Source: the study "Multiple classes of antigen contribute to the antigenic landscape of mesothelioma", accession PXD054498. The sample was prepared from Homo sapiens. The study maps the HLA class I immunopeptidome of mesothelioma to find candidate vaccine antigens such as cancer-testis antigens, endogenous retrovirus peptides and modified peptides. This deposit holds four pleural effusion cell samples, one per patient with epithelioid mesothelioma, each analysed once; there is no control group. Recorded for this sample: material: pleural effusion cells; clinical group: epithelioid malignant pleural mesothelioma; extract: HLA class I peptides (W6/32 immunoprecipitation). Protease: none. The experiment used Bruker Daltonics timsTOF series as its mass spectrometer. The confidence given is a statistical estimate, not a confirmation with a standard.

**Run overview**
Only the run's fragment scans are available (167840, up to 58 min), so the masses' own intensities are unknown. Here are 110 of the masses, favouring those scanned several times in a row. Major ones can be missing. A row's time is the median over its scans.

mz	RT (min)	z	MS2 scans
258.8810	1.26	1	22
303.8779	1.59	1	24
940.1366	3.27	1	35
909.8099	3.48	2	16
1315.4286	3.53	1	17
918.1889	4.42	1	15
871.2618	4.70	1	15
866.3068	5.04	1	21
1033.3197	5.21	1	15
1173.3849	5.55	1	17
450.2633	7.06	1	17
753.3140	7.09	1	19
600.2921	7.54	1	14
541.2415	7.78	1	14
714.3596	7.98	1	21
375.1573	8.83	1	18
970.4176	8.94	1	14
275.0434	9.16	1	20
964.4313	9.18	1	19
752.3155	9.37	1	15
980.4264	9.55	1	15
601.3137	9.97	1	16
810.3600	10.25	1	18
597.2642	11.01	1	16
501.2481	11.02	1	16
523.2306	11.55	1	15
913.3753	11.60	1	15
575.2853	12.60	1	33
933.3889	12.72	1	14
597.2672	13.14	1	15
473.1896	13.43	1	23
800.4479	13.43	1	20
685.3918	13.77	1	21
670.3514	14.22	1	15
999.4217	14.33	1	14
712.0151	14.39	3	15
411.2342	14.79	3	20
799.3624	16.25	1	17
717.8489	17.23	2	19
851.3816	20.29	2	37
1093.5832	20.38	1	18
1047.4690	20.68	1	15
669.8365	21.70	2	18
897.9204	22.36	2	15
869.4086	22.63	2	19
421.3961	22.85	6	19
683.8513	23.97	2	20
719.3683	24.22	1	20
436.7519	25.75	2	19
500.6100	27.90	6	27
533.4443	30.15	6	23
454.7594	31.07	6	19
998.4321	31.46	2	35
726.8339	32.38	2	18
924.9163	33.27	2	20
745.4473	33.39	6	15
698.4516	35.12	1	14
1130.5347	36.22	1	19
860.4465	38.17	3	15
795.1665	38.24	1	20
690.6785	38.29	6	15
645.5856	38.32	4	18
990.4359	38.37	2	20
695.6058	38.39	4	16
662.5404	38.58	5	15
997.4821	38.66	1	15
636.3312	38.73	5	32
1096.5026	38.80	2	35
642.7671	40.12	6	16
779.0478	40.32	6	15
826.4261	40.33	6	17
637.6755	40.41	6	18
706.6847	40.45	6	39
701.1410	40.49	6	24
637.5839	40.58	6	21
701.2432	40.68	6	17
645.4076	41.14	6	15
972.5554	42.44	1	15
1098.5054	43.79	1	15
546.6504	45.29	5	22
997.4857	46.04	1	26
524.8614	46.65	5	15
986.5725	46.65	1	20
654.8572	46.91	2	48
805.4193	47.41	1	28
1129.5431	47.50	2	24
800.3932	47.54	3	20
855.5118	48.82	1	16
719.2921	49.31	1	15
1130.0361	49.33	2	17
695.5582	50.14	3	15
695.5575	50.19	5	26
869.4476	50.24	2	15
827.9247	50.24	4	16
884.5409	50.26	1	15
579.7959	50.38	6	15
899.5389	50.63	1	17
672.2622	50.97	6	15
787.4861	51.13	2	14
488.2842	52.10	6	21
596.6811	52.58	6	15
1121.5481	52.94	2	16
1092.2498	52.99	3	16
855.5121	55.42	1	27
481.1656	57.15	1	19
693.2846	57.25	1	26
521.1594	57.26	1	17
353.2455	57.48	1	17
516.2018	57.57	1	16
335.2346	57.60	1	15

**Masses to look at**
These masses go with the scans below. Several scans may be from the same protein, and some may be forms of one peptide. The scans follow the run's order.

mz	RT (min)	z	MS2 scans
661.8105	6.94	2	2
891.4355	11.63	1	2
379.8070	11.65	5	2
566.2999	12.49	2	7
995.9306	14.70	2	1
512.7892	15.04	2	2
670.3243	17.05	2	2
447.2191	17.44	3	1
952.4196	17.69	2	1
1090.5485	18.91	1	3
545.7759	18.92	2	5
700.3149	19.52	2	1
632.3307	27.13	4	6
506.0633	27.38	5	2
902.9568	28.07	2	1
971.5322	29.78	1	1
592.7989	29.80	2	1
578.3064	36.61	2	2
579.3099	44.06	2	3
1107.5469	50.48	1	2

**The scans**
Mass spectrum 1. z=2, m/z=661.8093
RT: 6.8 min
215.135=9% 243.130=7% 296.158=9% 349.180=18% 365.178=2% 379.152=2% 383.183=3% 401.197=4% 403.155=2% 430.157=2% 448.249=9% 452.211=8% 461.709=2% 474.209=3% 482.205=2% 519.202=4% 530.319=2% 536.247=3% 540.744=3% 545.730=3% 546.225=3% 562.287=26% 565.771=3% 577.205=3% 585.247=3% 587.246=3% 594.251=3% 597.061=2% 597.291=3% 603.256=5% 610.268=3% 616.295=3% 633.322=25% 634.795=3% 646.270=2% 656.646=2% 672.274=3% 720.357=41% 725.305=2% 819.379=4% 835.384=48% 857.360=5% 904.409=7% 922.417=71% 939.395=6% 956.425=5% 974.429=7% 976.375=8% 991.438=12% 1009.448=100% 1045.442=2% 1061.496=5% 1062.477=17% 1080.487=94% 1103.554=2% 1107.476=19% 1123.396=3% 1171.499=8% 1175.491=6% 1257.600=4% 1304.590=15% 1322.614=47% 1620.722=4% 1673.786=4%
Likeliest peptide: EIASSDSANVSSR (firm)
Protein: Phosphatidylinositol 4,5-bisphosphate 3-kinase catalytic subunit beta isoform (PIK3CB, P42338)
Peak assignments: a2 215.135; b2 243.130; b3-H2O 296.158; y3 349.180; b4-H2O 383.183; b4 401.197; y4 448.249; y9²⁺ 461.709; y11²⁺ 540.744; y5 562.287; b6-H2O 585.247; y12²⁺ 597.291; b6 603.256; y6-NH3 616.295; y6 633.322; b7-H2O 672.274; y7 720.357; y8 835.384; b9-H2O 857.360; y9-H2O 904.409; y9 922.417; b10-H2O 956.425; b10 974.429; y10-H2O 991.438; y10 1009.448; y11-H2O 1062.477; y11 1080.487; p 1322.614

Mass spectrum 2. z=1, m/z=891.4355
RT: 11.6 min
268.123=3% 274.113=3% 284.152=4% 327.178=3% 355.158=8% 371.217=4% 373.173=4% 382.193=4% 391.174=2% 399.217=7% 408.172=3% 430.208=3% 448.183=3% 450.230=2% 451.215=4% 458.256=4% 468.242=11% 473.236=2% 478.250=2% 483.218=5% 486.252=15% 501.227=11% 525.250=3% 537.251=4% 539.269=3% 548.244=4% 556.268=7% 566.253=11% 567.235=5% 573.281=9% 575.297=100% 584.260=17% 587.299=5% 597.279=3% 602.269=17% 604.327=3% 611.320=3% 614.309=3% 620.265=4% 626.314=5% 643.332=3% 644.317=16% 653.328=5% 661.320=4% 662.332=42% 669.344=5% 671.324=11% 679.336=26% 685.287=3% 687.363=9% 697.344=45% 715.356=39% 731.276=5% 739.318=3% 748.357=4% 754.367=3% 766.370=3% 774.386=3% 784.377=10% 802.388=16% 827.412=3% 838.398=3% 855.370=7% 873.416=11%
Likeliest peptide: TQSPSTLSA (firm)
Protein: Immunoglobulin kappa light chain (P0DOX7) (or a close relative)
Peak assignments: SPST internal 373.173; PSTL internal 399.217; a5 473.236; y5 478.250; b5-H2O 483.218; PSTLS internal 486.252; b5 501.227; y6 575.297; b6-H2O 584.260; b6 602.269; y7-H2O 644.317; y7 662.332; a7 687.363; b7-H2O 697.344; b7 715.356; a8 774.386; b8-H2O 784.377; b8 802.388; p-H2O 873.416

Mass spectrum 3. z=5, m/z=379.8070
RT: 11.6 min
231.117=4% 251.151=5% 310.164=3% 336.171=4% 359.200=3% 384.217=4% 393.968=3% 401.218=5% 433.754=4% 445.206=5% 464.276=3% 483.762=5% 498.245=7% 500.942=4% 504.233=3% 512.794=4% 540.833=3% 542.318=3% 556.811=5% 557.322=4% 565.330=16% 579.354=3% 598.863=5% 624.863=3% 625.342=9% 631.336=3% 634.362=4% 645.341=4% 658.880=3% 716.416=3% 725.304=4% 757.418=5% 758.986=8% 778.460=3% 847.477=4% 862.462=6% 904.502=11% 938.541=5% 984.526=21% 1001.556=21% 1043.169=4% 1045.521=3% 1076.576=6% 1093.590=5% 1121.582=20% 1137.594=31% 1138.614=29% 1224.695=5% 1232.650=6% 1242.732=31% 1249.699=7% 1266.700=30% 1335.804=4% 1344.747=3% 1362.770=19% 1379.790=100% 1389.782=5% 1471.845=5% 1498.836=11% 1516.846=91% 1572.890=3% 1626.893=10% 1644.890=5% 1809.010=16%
Likeliest peptide: SYKHLKHERLRKYH (good)
Protein: ATP synthase F(0) complex subunit f, mitochondrial (ATP5MF, P56134)
Peak assignments: HL internal 251.151; b4-H2O 498.245; y9-NH3²⁺ 625.342; y5 716.416; b6 757.418; y13²⁺ 904.502; y7-NH3 984.526; y7 1001.556; y8-NH3 1121.582; y8 1138.614; y9-NH3 1249.699; y9 1266.700; y10-NH3 1362.770; y10 1379.790; y11-H2O 1498.836; y11 1516.846

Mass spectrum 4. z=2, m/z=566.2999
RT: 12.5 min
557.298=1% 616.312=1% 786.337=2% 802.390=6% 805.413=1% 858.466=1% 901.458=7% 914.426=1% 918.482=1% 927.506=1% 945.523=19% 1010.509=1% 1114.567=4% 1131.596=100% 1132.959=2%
Likeliest peptide: NVVGARRSSW (tentative)
Protein: 14-3-3 protein beta/alpha (YWHAB, P31946) (or a close relative), if the peptide is right
Peak assignments: p-H2O²⁺ 557.298; y7-NH3 802.390; y8-NH3 901.458; y8 918.482; b9 927.506; p 1131.596

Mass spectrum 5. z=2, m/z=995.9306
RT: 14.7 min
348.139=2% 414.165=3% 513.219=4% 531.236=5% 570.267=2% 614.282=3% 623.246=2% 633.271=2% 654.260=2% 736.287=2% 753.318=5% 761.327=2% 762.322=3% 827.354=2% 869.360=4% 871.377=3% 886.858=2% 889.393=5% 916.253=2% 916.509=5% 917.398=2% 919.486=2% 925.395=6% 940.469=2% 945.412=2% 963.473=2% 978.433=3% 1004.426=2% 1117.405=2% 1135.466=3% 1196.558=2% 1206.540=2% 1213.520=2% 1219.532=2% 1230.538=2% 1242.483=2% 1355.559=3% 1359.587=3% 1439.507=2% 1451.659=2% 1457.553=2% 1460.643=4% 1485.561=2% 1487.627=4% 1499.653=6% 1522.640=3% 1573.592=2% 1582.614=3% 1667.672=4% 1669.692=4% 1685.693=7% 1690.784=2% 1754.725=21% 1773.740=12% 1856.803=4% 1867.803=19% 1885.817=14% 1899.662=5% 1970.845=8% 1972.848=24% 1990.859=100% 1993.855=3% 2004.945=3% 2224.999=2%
Likeliest peptide: SQESVTEQDSKDSTYSLS (firm)
Protein: Immunoglobulin kappa light chain (P0DOX7) (or a close relative)
Peak assignments: b4-H2O 414.165; b5-H2O 513.219; b5 531.236; y5 570.267; b6-H2O 614.282; b14-NH3²⁺ 753.318; b7 761.327; b8-H2O 871.377; b16²⁺ 886.858; b8 889.393; b9 1004.426; y11-NH3 1213.520; b11 1219.532; y11 1230.538; y12 1359.587; y13 1460.643; b14 1522.640; b15-H2O 1667.672; b15 1685.693; b16-H2O 1754.725; b17-H2O 1867.803; b17 1885.817; p 1990.859

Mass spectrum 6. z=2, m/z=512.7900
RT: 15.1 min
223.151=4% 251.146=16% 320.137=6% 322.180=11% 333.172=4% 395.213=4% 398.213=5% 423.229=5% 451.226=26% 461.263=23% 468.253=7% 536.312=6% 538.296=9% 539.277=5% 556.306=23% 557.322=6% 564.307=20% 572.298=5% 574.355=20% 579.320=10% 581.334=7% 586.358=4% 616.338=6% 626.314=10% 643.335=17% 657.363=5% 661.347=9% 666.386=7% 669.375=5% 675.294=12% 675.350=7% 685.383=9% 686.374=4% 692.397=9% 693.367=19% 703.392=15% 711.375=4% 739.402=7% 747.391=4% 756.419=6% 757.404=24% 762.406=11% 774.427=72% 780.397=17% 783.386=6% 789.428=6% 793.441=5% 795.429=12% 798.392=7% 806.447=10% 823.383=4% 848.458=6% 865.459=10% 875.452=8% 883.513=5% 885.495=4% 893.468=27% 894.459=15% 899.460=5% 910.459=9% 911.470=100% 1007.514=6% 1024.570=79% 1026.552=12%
Likeliest peptide: IHAEIKNSL (firm)
Protein: PC4 and SFRS1-interacting protein (PSIP1, O75475)
Peak assignments: a2 223.151; b2 251.146; b3 322.180; y3 333.172; b7-NH3²⁺ 395.213; a4 423.229; b4 451.226; y4 461.263; a5 536.312; y5-NH3 557.322; b5 564.307; y5 574.355; y6-H2O 685.383; y6-NH3 686.374; b6 692.397; y6 703.392; y7-H2O 756.419; y7-NH3 757.404; y7 774.427; b7-NH3 789.428; b7 806.447; b8-H2O 875.452; b8 893.468; y8-NH3 894.459; y8 911.470; p 1024.570

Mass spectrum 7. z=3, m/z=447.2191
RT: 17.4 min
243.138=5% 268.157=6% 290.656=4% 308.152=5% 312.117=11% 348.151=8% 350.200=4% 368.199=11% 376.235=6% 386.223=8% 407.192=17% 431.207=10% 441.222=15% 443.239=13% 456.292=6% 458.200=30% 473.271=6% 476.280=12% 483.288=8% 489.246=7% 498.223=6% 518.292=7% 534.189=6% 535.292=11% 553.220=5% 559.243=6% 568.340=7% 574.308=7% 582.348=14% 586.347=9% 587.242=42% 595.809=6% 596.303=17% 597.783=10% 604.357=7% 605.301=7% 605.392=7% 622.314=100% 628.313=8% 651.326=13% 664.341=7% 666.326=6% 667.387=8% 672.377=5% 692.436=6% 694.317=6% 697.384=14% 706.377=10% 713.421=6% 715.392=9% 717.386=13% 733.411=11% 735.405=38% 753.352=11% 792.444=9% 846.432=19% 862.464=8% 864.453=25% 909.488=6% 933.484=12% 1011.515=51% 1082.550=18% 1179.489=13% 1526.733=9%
Likeliest peptide: QEAFEISKKEM (firm)
Protein: 14-3-3 protein beta/alpha (YWHAB, P31946) (or a close relative)
Peak assignments: EI internal 243.138; y4²⁺ 268.157; b3-NH3 312.117; EAF internal 348.151; y6²⁺ 368.199; y3 407.192; p-H2O³⁺ 441.222; b4-H2O 458.200; SKKE internal 473.271; y4 535.292; b5-H2O 587.242; b10²⁺ 595.809; y10-NH3²⁺ 597.783; y5-NH3 605.301; y5 622.314; y6-H2O 717.386; y6 735.405; y7-H2O 846.432; y7 864.453; b8 933.484; y8 1011.515; y9 1082.550

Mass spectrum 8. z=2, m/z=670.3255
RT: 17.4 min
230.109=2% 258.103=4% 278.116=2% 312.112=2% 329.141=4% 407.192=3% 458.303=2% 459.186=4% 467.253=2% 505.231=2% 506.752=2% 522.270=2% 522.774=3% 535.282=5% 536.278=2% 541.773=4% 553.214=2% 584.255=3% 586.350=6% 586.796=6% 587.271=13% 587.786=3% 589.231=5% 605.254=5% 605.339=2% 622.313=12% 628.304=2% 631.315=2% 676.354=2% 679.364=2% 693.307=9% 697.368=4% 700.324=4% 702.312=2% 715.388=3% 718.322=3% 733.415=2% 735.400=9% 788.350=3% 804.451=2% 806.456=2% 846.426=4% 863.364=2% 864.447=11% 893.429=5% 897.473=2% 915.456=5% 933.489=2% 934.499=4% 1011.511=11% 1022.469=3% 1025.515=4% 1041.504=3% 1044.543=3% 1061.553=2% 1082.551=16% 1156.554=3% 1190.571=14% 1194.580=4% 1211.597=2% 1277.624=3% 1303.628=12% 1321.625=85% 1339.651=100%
The same neutral mass as scan 7, in a different charge state and at about the same time. Recurring here: scan 7's b8, y3, y4, y5, y6, y7, y8 and y9.
Likeliest peptide: QEAFEISKKEM (firm)
Protein: 14-3-3 protein beta/alpha (YWHAB, P31946) (or a close relative)
Peak assignments: a2 230.109; b2 258.103; b3-NH3 312.112; b3 329.141; y3 407.192; b4-NH3 459.186; b9-H2O²⁺ 522.270; b9-NH3²⁺ 522.774; y4 535.282; y4+i 536.278; y9²⁺ 541.773; b10-H2O²⁺ 586.796; b10-NH3²⁺ 587.271; b5 605.254; y5 622.313; b6-H2O 700.324; b6 718.322; y6 735.400; b7-NH3 788.350; y7-H2O 846.426; y7 864.447; b8-H2O 915.456; b8 933.489; y8 1011.511; b9-NH3 1044.543; b9 1061.553; y9 1082.551; b10 1190.571; y10-NH3 1194.580; y10 1211.597; p 1339.651

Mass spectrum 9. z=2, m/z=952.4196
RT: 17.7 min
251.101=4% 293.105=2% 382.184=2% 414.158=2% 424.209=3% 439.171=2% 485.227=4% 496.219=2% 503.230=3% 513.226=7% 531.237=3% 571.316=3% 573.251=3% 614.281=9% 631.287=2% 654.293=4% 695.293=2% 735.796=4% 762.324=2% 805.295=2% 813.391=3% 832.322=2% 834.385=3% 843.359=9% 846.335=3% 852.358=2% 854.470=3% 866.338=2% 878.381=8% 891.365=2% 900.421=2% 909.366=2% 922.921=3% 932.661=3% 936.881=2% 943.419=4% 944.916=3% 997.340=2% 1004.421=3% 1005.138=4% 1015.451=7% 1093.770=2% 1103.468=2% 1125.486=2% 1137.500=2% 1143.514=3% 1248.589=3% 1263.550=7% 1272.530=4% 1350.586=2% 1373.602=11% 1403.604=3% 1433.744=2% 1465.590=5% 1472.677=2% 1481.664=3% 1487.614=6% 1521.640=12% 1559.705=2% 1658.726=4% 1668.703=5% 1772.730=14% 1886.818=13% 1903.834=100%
Relative to scan 5, the neutral mass is about 87.02 Da lighter. Recurring here: scan 5's b5 and b9. Moved by the same mass, divided by the ion's charge: scan 5's b16²⁺ to 843.359 (b15²⁺ here), y11 to 1143.514 (y10 here), y13 to 1373.602 (y12 here).
Likeliest peptide: SQESVTEQDSKDSTYSL (firm)
Protein: Immunoglobulin kappa light chain (P0DOX7) (or a close relative)
Peak assignments: y3 382.184; b4-H2O 414.158; b5-H2O 513.226; b5 531.237; b6-H2O 614.281; y7 813.391; b15²⁺ 843.359; b16-NH3²⁺ 878.381; y8 900.421; p-H2O²⁺ 943.419; b9 1004.421; y9 1015.451; y10-H2O 1125.486; y10 1143.514; y11 1272.530; y12 1373.602; b13-H2O 1403.604; y13 1472.677; y14 1559.705; b15-NH3 1668.703; b16 1772.730; p 1903.834

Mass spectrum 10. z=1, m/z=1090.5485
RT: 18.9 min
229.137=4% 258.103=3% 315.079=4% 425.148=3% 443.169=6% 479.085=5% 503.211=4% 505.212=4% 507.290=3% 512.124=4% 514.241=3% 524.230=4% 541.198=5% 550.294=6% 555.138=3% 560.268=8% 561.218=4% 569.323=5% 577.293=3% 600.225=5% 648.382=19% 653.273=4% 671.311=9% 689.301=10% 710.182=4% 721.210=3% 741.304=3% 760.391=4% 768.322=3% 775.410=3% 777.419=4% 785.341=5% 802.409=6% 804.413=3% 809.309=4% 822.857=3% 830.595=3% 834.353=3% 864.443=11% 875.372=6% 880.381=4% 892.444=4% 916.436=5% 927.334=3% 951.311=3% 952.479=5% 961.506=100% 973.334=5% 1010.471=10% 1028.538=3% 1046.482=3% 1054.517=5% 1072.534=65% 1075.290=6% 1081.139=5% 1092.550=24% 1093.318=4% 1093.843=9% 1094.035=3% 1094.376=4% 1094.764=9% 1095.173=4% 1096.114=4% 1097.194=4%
Likeliest peptide: EPSEVFINR (firm)
Protein: Paraspeckle component 1 (PSPC1, Q8WXF1)
Peak assignments: b4-H2O 425.148; b4 443.169; b5-H2O 524.230; PSEVF internal 560.268; y5 648.382; b6-H2O 671.311; b6 689.301; y6-NH3 760.391; y6 777.419; b7 802.409; y7 864.443; b8 916.436; y8 961.506; p-H2O 1072.534

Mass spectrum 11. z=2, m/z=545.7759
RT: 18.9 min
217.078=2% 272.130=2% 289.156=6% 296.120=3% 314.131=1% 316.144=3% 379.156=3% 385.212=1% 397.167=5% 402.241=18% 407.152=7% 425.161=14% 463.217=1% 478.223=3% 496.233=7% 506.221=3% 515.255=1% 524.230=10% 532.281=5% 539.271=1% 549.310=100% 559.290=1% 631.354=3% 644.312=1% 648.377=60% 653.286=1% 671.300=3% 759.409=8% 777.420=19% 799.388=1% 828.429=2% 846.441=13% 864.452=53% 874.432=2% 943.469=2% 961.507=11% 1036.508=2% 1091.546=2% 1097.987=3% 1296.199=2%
The same neutral mass as scan 10, in a different charge state and at about the same time. Recurring here: that scan's y5, y6, y7 and y8.
Likeliest peptide: EPSEVFINR (firm)
Protein: Paraspeckle component 1 (PSPC1, Q8WXF1)
Peak assignments: SE internal 217.078; y2-NH3 272.130; y2 289.156; b3-H2O 296.120; b3 314.131; SEV internal 316.144; y3-NH3 385.212; y3 402.241; b4-H2O 425.161; SEVF internal 463.217; b5-H2O 524.230; y4-NH3 532.281; y4 549.310; y5-NH3 631.354; y5 648.377; b6-H2O 671.300; y6-H2O 759.409; y6 777.420; y7-H2O 846.441; y7 864.452; y8 961.507

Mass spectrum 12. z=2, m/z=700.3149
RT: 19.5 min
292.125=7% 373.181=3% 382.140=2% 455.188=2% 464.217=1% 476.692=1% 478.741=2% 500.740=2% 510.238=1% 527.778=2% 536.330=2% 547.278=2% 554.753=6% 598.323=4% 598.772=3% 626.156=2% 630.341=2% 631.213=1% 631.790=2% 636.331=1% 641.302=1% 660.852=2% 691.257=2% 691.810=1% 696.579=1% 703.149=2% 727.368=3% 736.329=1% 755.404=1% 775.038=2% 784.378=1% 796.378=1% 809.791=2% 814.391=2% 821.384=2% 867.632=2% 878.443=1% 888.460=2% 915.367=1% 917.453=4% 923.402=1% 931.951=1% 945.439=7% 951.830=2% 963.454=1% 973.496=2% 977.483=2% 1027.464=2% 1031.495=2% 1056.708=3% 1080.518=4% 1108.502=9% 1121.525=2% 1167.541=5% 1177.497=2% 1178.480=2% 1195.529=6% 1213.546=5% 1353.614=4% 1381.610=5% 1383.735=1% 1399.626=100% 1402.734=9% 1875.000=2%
Likeliest peptide: SERPKESMYSW (firm)
Protein: Krueppel-like factor 10 (KLF10, Q13118)
Peak assignments: y2 292.125; b3 373.181; SMY internal 382.140; y3 455.188; b8-H2O²⁺ 464.217; b9²⁺ 554.753; b5 598.323; p-NH3²⁺ 691.810; b6 727.368; PKESMY internal 736.329; b7-H2O 796.378; b7 814.391; a8 917.453; b8 945.439; y8 1027.464; a9 1080.518; b9 1108.502; a10 1167.541; b10 1195.529; p 1399.626

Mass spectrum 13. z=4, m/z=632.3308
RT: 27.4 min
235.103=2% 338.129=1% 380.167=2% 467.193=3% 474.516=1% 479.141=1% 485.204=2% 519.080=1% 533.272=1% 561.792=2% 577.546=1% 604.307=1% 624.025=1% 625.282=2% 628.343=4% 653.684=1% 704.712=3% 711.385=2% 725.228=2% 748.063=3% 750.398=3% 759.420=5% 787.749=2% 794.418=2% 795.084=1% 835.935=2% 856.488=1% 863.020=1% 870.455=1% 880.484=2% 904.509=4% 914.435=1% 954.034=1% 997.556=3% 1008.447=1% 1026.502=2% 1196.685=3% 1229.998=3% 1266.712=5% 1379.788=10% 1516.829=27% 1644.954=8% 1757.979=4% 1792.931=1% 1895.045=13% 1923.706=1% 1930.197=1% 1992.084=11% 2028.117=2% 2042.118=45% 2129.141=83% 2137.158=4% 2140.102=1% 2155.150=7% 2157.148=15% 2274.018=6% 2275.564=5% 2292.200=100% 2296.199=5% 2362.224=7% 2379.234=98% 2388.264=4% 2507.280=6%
Against scan 3, this peptide measures about 631.30 Da heavier. Shared peaks include scan 3's y9, y10, y11 and y13²⁺.
Likeliest peptide: FSYSFSYKHLKHERLRKYH (firm)
Protein: ATP synthase F(0) complex subunit f, mitochondrial (ATP5MF, P56134)
Peak assignments: b2 235.103; SYS internal 338.129; b3-H2O 380.167; b4-H2O 467.193; b4 485.204; b14³⁺ 604.307; y13²⁺ 904.509; y9 1266.712; y10 1379.788; y11 1516.829; y12 1644.954; y14 1895.045; y15 2042.118; y16 2129.141; y17 2292.200; y18-NH3 2362.224; y18 2379.234

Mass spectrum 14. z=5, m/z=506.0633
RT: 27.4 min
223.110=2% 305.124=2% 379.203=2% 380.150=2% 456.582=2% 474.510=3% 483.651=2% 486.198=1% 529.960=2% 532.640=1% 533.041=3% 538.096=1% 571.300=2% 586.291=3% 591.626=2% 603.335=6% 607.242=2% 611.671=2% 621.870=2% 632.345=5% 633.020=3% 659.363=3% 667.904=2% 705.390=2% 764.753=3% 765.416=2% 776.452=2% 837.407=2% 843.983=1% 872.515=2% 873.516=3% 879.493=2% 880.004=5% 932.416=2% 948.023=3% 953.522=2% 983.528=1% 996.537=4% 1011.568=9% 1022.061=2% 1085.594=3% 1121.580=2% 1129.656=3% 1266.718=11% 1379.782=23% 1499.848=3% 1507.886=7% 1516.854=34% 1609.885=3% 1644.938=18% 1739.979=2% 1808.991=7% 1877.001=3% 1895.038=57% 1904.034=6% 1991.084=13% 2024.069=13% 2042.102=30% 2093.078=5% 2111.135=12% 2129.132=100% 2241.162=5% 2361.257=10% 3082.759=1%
Same neutral mass as scan 13, in a different charge state and at about the same time. The peaks in common include that scan's y9, y10, y11, y12, y14, y15 and y16.
Likeliest peptide: FSYSFSYKHLKHERLRKYH (firm)
Protein: ATP synthase F(0) complex subunit f, mitochondrial (ATP5MF, P56134)
Peak assignments: b3-H2O 380.150; y4 603.335; y14³⁺ 632.345; y17³⁺ 764.753; y6 872.515; y14²⁺ 948.023; y7-H2O 983.528; y8-NH3 1121.580; y9 1266.718; y10 1379.782; y11-NH3 1499.848; y11 1516.854; y12 1644.938; y14-H2O 1877.001; y14 1895.038; y15-H2O 2024.069; y15 2042.102; y16-H2O 2111.135; y16 2129.132; y18-H2O 2361.257

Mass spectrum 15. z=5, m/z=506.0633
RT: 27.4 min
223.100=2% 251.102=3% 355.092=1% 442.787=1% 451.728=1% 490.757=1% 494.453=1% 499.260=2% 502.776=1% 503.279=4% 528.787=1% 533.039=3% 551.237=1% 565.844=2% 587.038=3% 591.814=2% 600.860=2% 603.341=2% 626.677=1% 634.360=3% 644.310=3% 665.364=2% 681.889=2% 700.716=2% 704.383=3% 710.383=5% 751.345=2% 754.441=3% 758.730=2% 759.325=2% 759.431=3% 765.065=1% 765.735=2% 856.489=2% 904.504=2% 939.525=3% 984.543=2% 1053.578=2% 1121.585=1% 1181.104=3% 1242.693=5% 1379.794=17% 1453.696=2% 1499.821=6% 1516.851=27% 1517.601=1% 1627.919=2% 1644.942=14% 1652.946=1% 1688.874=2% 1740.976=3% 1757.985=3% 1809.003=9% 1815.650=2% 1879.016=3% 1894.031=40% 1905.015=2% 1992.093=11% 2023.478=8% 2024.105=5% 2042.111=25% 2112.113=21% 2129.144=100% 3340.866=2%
The same precursor as scan 14 and at about the same time. Recurring here: scan 14's y4, y10, y11, y12, y15 and y16.
Likeliest peptide: FSYSFSYKHLKHERLRKYH (good)
Protein: ATP synthase F(0) complex subunit f, mitochondrial (ATP5MF, P56134)
Peak assignments: SY internal 251.102; y4 603.341; y10-NH3²⁺ 681.889; y16³⁺ 710.383; y13²⁺ 904.504; y7-NH3 984.543; y8-NH3 1121.585; y18-H2O²⁺ 1181.104; y10 1379.794; y11-NH3 1499.821; y11 1516.851; y12-NH3 1627.919; y12 1644.942; y15-H2O 2024.105; y15 2042.111; y16-NH3 2112.113; y16 2129.144

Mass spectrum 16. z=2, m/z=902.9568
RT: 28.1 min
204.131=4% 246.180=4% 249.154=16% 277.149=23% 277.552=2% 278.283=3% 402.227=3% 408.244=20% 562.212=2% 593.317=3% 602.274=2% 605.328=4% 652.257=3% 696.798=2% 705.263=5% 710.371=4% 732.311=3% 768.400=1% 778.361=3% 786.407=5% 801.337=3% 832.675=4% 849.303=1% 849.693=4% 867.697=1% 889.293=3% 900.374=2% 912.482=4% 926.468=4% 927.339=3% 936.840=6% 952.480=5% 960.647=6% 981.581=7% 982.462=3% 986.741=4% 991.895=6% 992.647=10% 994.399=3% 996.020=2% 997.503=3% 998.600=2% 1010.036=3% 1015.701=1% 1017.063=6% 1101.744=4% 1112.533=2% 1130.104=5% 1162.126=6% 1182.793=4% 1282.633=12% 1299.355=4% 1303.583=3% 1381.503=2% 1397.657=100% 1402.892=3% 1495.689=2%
Likeliest peptide: unidentified

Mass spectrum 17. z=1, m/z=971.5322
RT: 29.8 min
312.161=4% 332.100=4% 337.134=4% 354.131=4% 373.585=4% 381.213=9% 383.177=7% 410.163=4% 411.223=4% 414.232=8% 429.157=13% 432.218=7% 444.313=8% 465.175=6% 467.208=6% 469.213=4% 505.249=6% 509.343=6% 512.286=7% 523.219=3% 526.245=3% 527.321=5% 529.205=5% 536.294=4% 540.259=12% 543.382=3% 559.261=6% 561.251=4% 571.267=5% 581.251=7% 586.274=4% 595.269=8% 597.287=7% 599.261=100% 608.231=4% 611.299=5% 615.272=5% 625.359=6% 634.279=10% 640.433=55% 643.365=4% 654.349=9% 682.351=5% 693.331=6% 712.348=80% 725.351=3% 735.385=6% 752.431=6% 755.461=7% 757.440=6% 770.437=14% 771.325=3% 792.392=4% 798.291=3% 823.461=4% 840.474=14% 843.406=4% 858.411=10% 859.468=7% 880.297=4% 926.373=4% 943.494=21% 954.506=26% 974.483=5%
Likeliest peptide: SEDPVAIKI (firm)
Protein: Ubiquitin carboxyl-terminal hydrolase 10 (USP10, Q14694)
Peak assignments: b4 429.157; y4 444.313; PVAIK internal 509.343; y5 543.382; a6 571.267; b6-H2O 581.251; b6 599.261; y6 640.433; b7 712.348; y7 755.461; p-NH3 954.506

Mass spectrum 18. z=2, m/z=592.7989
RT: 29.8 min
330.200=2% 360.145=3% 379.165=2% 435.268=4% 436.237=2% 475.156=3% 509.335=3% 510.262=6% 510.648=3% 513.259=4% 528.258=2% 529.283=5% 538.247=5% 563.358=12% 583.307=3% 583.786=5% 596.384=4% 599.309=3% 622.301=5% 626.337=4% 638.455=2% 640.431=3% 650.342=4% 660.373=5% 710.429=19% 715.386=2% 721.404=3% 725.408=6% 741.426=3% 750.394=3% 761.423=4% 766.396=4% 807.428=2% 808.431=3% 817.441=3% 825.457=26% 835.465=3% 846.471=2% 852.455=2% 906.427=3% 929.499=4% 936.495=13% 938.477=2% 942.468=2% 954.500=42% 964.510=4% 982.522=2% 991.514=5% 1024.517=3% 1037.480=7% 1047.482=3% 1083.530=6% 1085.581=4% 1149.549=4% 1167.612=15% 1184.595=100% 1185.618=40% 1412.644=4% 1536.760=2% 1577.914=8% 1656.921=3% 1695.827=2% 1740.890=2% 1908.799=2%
Likeliest peptide: TEEDFKRLF (firm)
Protein: Paraspeckle component 1 (PSPC1, Q8WXF1)
Peak assignments: b3 360.145; y3 435.268; b4 475.156; b8²⁺ 510.262; y4 563.358; p-H2O²⁺ 583.786; y5 710.429; y6-H2O 807.428; y6-NH3 808.431; y6 825.457; b7 906.427; y7-H2O 936.495; y7 954.500; y8 1083.530; p 1184.595; p+i 1185.618

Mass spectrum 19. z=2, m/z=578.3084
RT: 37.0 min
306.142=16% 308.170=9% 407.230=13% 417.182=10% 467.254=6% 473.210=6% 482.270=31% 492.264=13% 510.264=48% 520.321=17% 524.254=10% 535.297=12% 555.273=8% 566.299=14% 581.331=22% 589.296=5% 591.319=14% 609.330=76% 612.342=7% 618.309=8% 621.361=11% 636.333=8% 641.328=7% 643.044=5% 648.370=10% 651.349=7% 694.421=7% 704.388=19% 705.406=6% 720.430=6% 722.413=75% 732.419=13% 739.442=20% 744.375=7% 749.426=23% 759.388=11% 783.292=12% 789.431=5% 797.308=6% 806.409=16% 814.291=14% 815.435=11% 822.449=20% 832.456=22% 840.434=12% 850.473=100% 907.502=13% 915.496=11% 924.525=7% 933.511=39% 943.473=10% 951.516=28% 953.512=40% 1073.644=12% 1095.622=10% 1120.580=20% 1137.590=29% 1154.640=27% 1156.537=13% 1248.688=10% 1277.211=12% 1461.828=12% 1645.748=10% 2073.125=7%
Likeliest peptide: TTIGHVLQTW (firm)
Protein: Phospholipid scramblase 3 (PLSCR3, Q9NRY6)
Peak assignments: y2 306.142; IGH internal 308.170; IGHV internal 407.230; b9-H2O²⁺ 467.254; a5 482.270; b5 510.264; a6 581.331; b6-H2O 591.319; b6 609.330; a7 694.421; b7 722.413; b8-H2O 832.456; y7 840.434; b8 850.473; b9-H2O 933.511; b9 951.516; y8 953.512

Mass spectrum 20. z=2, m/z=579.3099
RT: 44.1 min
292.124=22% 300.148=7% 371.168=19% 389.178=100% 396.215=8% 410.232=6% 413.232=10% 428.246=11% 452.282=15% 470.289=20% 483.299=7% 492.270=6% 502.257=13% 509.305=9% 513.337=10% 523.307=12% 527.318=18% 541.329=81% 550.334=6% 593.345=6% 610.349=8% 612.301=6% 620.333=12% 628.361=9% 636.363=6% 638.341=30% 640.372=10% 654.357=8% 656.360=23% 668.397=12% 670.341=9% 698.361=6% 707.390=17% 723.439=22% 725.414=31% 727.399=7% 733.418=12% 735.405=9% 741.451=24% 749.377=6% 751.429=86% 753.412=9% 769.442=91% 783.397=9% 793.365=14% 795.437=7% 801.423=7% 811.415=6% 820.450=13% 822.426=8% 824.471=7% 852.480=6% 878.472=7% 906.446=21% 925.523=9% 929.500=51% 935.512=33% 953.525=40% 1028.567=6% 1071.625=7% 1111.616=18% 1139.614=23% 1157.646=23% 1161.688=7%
Likeliest peptide: EVKLGELPSW (firm)
Protein: ATP synthase F(0) complex subunit f, mitochondrial (ATP5MF, P56134)
Peak assignments: y2 292.124; LGE internal 300.148; y3-H2O 371.168; y3 389.178; LGEL internal 413.232; KLGE internal 428.246; b4-H2O 452.282; b4 470.289; y4 502.257; b5-H2O 509.305; b5 527.318; a6 628.361; b6-H2O 638.341; b6 656.360; y6-H2O 670.341; a7 741.451; b7-H2O 751.429; b7 769.442; y7-H2O 783.397; y7 801.423; a9 925.523; y8 929.500; b9-H2O 935.512; b9 953.525; y9 1028.567

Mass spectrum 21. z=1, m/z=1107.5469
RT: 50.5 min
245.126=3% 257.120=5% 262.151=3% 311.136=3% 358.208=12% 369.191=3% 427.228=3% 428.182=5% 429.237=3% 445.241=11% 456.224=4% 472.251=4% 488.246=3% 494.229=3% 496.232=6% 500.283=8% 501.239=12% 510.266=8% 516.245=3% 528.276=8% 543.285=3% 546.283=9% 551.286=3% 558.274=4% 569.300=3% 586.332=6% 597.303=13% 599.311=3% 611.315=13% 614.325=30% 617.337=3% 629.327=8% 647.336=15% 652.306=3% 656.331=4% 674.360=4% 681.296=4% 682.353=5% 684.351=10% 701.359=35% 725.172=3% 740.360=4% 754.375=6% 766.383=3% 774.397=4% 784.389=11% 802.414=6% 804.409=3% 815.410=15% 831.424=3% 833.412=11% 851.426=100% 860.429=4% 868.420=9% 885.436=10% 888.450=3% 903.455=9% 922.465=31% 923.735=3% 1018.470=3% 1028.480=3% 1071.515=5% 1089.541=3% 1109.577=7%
Likeliest peptide: NAAPFLSTTW (firm)
Protein: Solute carrier family 49 member 4 (SLC49A4, Q96SL1)
Peak assignments: PF internal 245.126; b3 257.120; PFL internal 358.208; PFLS internal 445.241; y4 494.229; b5 501.239; PFLST internal 546.283; a6 586.332; b6-NH3 597.303; b6 614.325; PFLSTT internal 647.336; b7 701.359; y6 754.375; b8-H2O 784.389; b8 802.414; y7-H2O 833.412; y7 851.426; b9-H2O 885.436; b9 903.455; y8 922.465; p-H2O 1089.541

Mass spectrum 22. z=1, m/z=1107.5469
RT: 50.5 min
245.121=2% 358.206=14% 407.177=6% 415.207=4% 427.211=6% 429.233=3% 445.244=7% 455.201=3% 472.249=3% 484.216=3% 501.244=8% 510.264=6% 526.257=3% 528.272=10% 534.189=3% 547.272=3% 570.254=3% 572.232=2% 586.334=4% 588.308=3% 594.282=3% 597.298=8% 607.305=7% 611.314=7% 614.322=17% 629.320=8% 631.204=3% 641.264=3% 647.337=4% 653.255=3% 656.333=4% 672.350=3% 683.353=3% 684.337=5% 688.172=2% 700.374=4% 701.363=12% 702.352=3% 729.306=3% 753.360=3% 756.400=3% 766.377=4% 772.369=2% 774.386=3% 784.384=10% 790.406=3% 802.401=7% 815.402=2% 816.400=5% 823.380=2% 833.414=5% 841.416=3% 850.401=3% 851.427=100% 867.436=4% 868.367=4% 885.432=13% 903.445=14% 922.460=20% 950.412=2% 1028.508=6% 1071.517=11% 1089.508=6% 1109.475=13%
Same precursor as scan 21 and at about the same time. The peaks in common include scan 21's b5, b6, b7, b8, b9, y7 and y8.
Likeliest peptide: NAAPFLSTTW (firm)
Protein: Solute carrier family 49 member 4 (SLC49A4, Q96SL1)
Peak assignments: PFL internal 358.206; PFLS internal 445.244; b5-NH3 484.216; b5 501.244; a6 586.334; b6-NH3 597.298; y5 607.305; b6 614.322; PFLSTT internal 647.337; b7-H2O 683.353; b7-NH3 684.337; b7 701.363; b8-H2O 784.384; b8 802.401; y7-H2O 833.414; y7 851.427; b9-H2O 885.432; b9 903.445; y8 922.460; p-H2O 1089.508

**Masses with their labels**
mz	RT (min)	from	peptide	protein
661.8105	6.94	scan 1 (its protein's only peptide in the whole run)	EIASSDSANVSSR	PIK3CB (rests on one peptide)
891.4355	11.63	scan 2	TQSPSTLSA	Immunoglobulin kappa light chain (P0DOX7) (or a close relative)
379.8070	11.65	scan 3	SYKHLKHERLRKYH	ATP5MF
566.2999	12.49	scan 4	NVVGARRSSW (uncertain)	YWHAB (or a close relative), if the peptide is right
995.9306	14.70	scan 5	SQESVTEQDSKDSTYSLS	Immunoglobulin kappa light chain (P0DOX7) (or a close relative)
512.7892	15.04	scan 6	IHAEIKNSL	PSIP1
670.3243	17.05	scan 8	QEAFEISKKEM	YWHAB (or a close relative)
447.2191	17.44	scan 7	QEAFEISKKEM	YWHAB (or a close relative)
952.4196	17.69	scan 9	SQESVTEQDSKDSTYSL	Immunoglobulin kappa light chain (P0DOX7) (or a close relative)
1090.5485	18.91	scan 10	EPSEVFINR	PSPC1
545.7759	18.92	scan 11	EPSEVFINR	PSPC1
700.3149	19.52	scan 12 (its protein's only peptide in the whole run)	SERPKESMYSW	KLF10 (rests on one peptide)
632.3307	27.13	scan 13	FSYSFSYKHLKHERLRKYH	ATP5MF
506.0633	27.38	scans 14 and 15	FSYSFSYKHLKHERLRKYH	ATP5MF
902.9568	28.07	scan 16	unknown	-
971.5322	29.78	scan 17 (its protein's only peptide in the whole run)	SEDPVAIKI	USP10 (rests on one peptide)
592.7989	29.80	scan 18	TEEDFKRLF	PSPC1
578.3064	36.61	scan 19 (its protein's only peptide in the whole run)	TTIGHVLQTW	PLSCR3 (rests on one peptide)
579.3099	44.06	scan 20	EVKLGELPSW	ATP5MF
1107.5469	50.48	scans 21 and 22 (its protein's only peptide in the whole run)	NAAPFLSTTW	SLC49A4 (rests on one peptide)

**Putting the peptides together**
- Scans 2, 5 and 9: 3 peptides of Immunoglobulin kappa light chain (P0DOX7). These scans cover residues 5-13 and 159-176 of its 214 residues. Each could also come from a close relative.
- Scans 3, 13, 14, 15 and 20: 3 peptides of ATP synthase F(0) complex subunit f, mitochondrial (ATP5MF, P56134). These scans cover residues 20-29 and 76-94 of its 94 residues.
- Scans 10, 11 and 18: 2 peptides of Paraspeckle component 1 (PSPC1, Q8WXF1). These scans cover residues 94-102 and 107-115 of its 523 residues.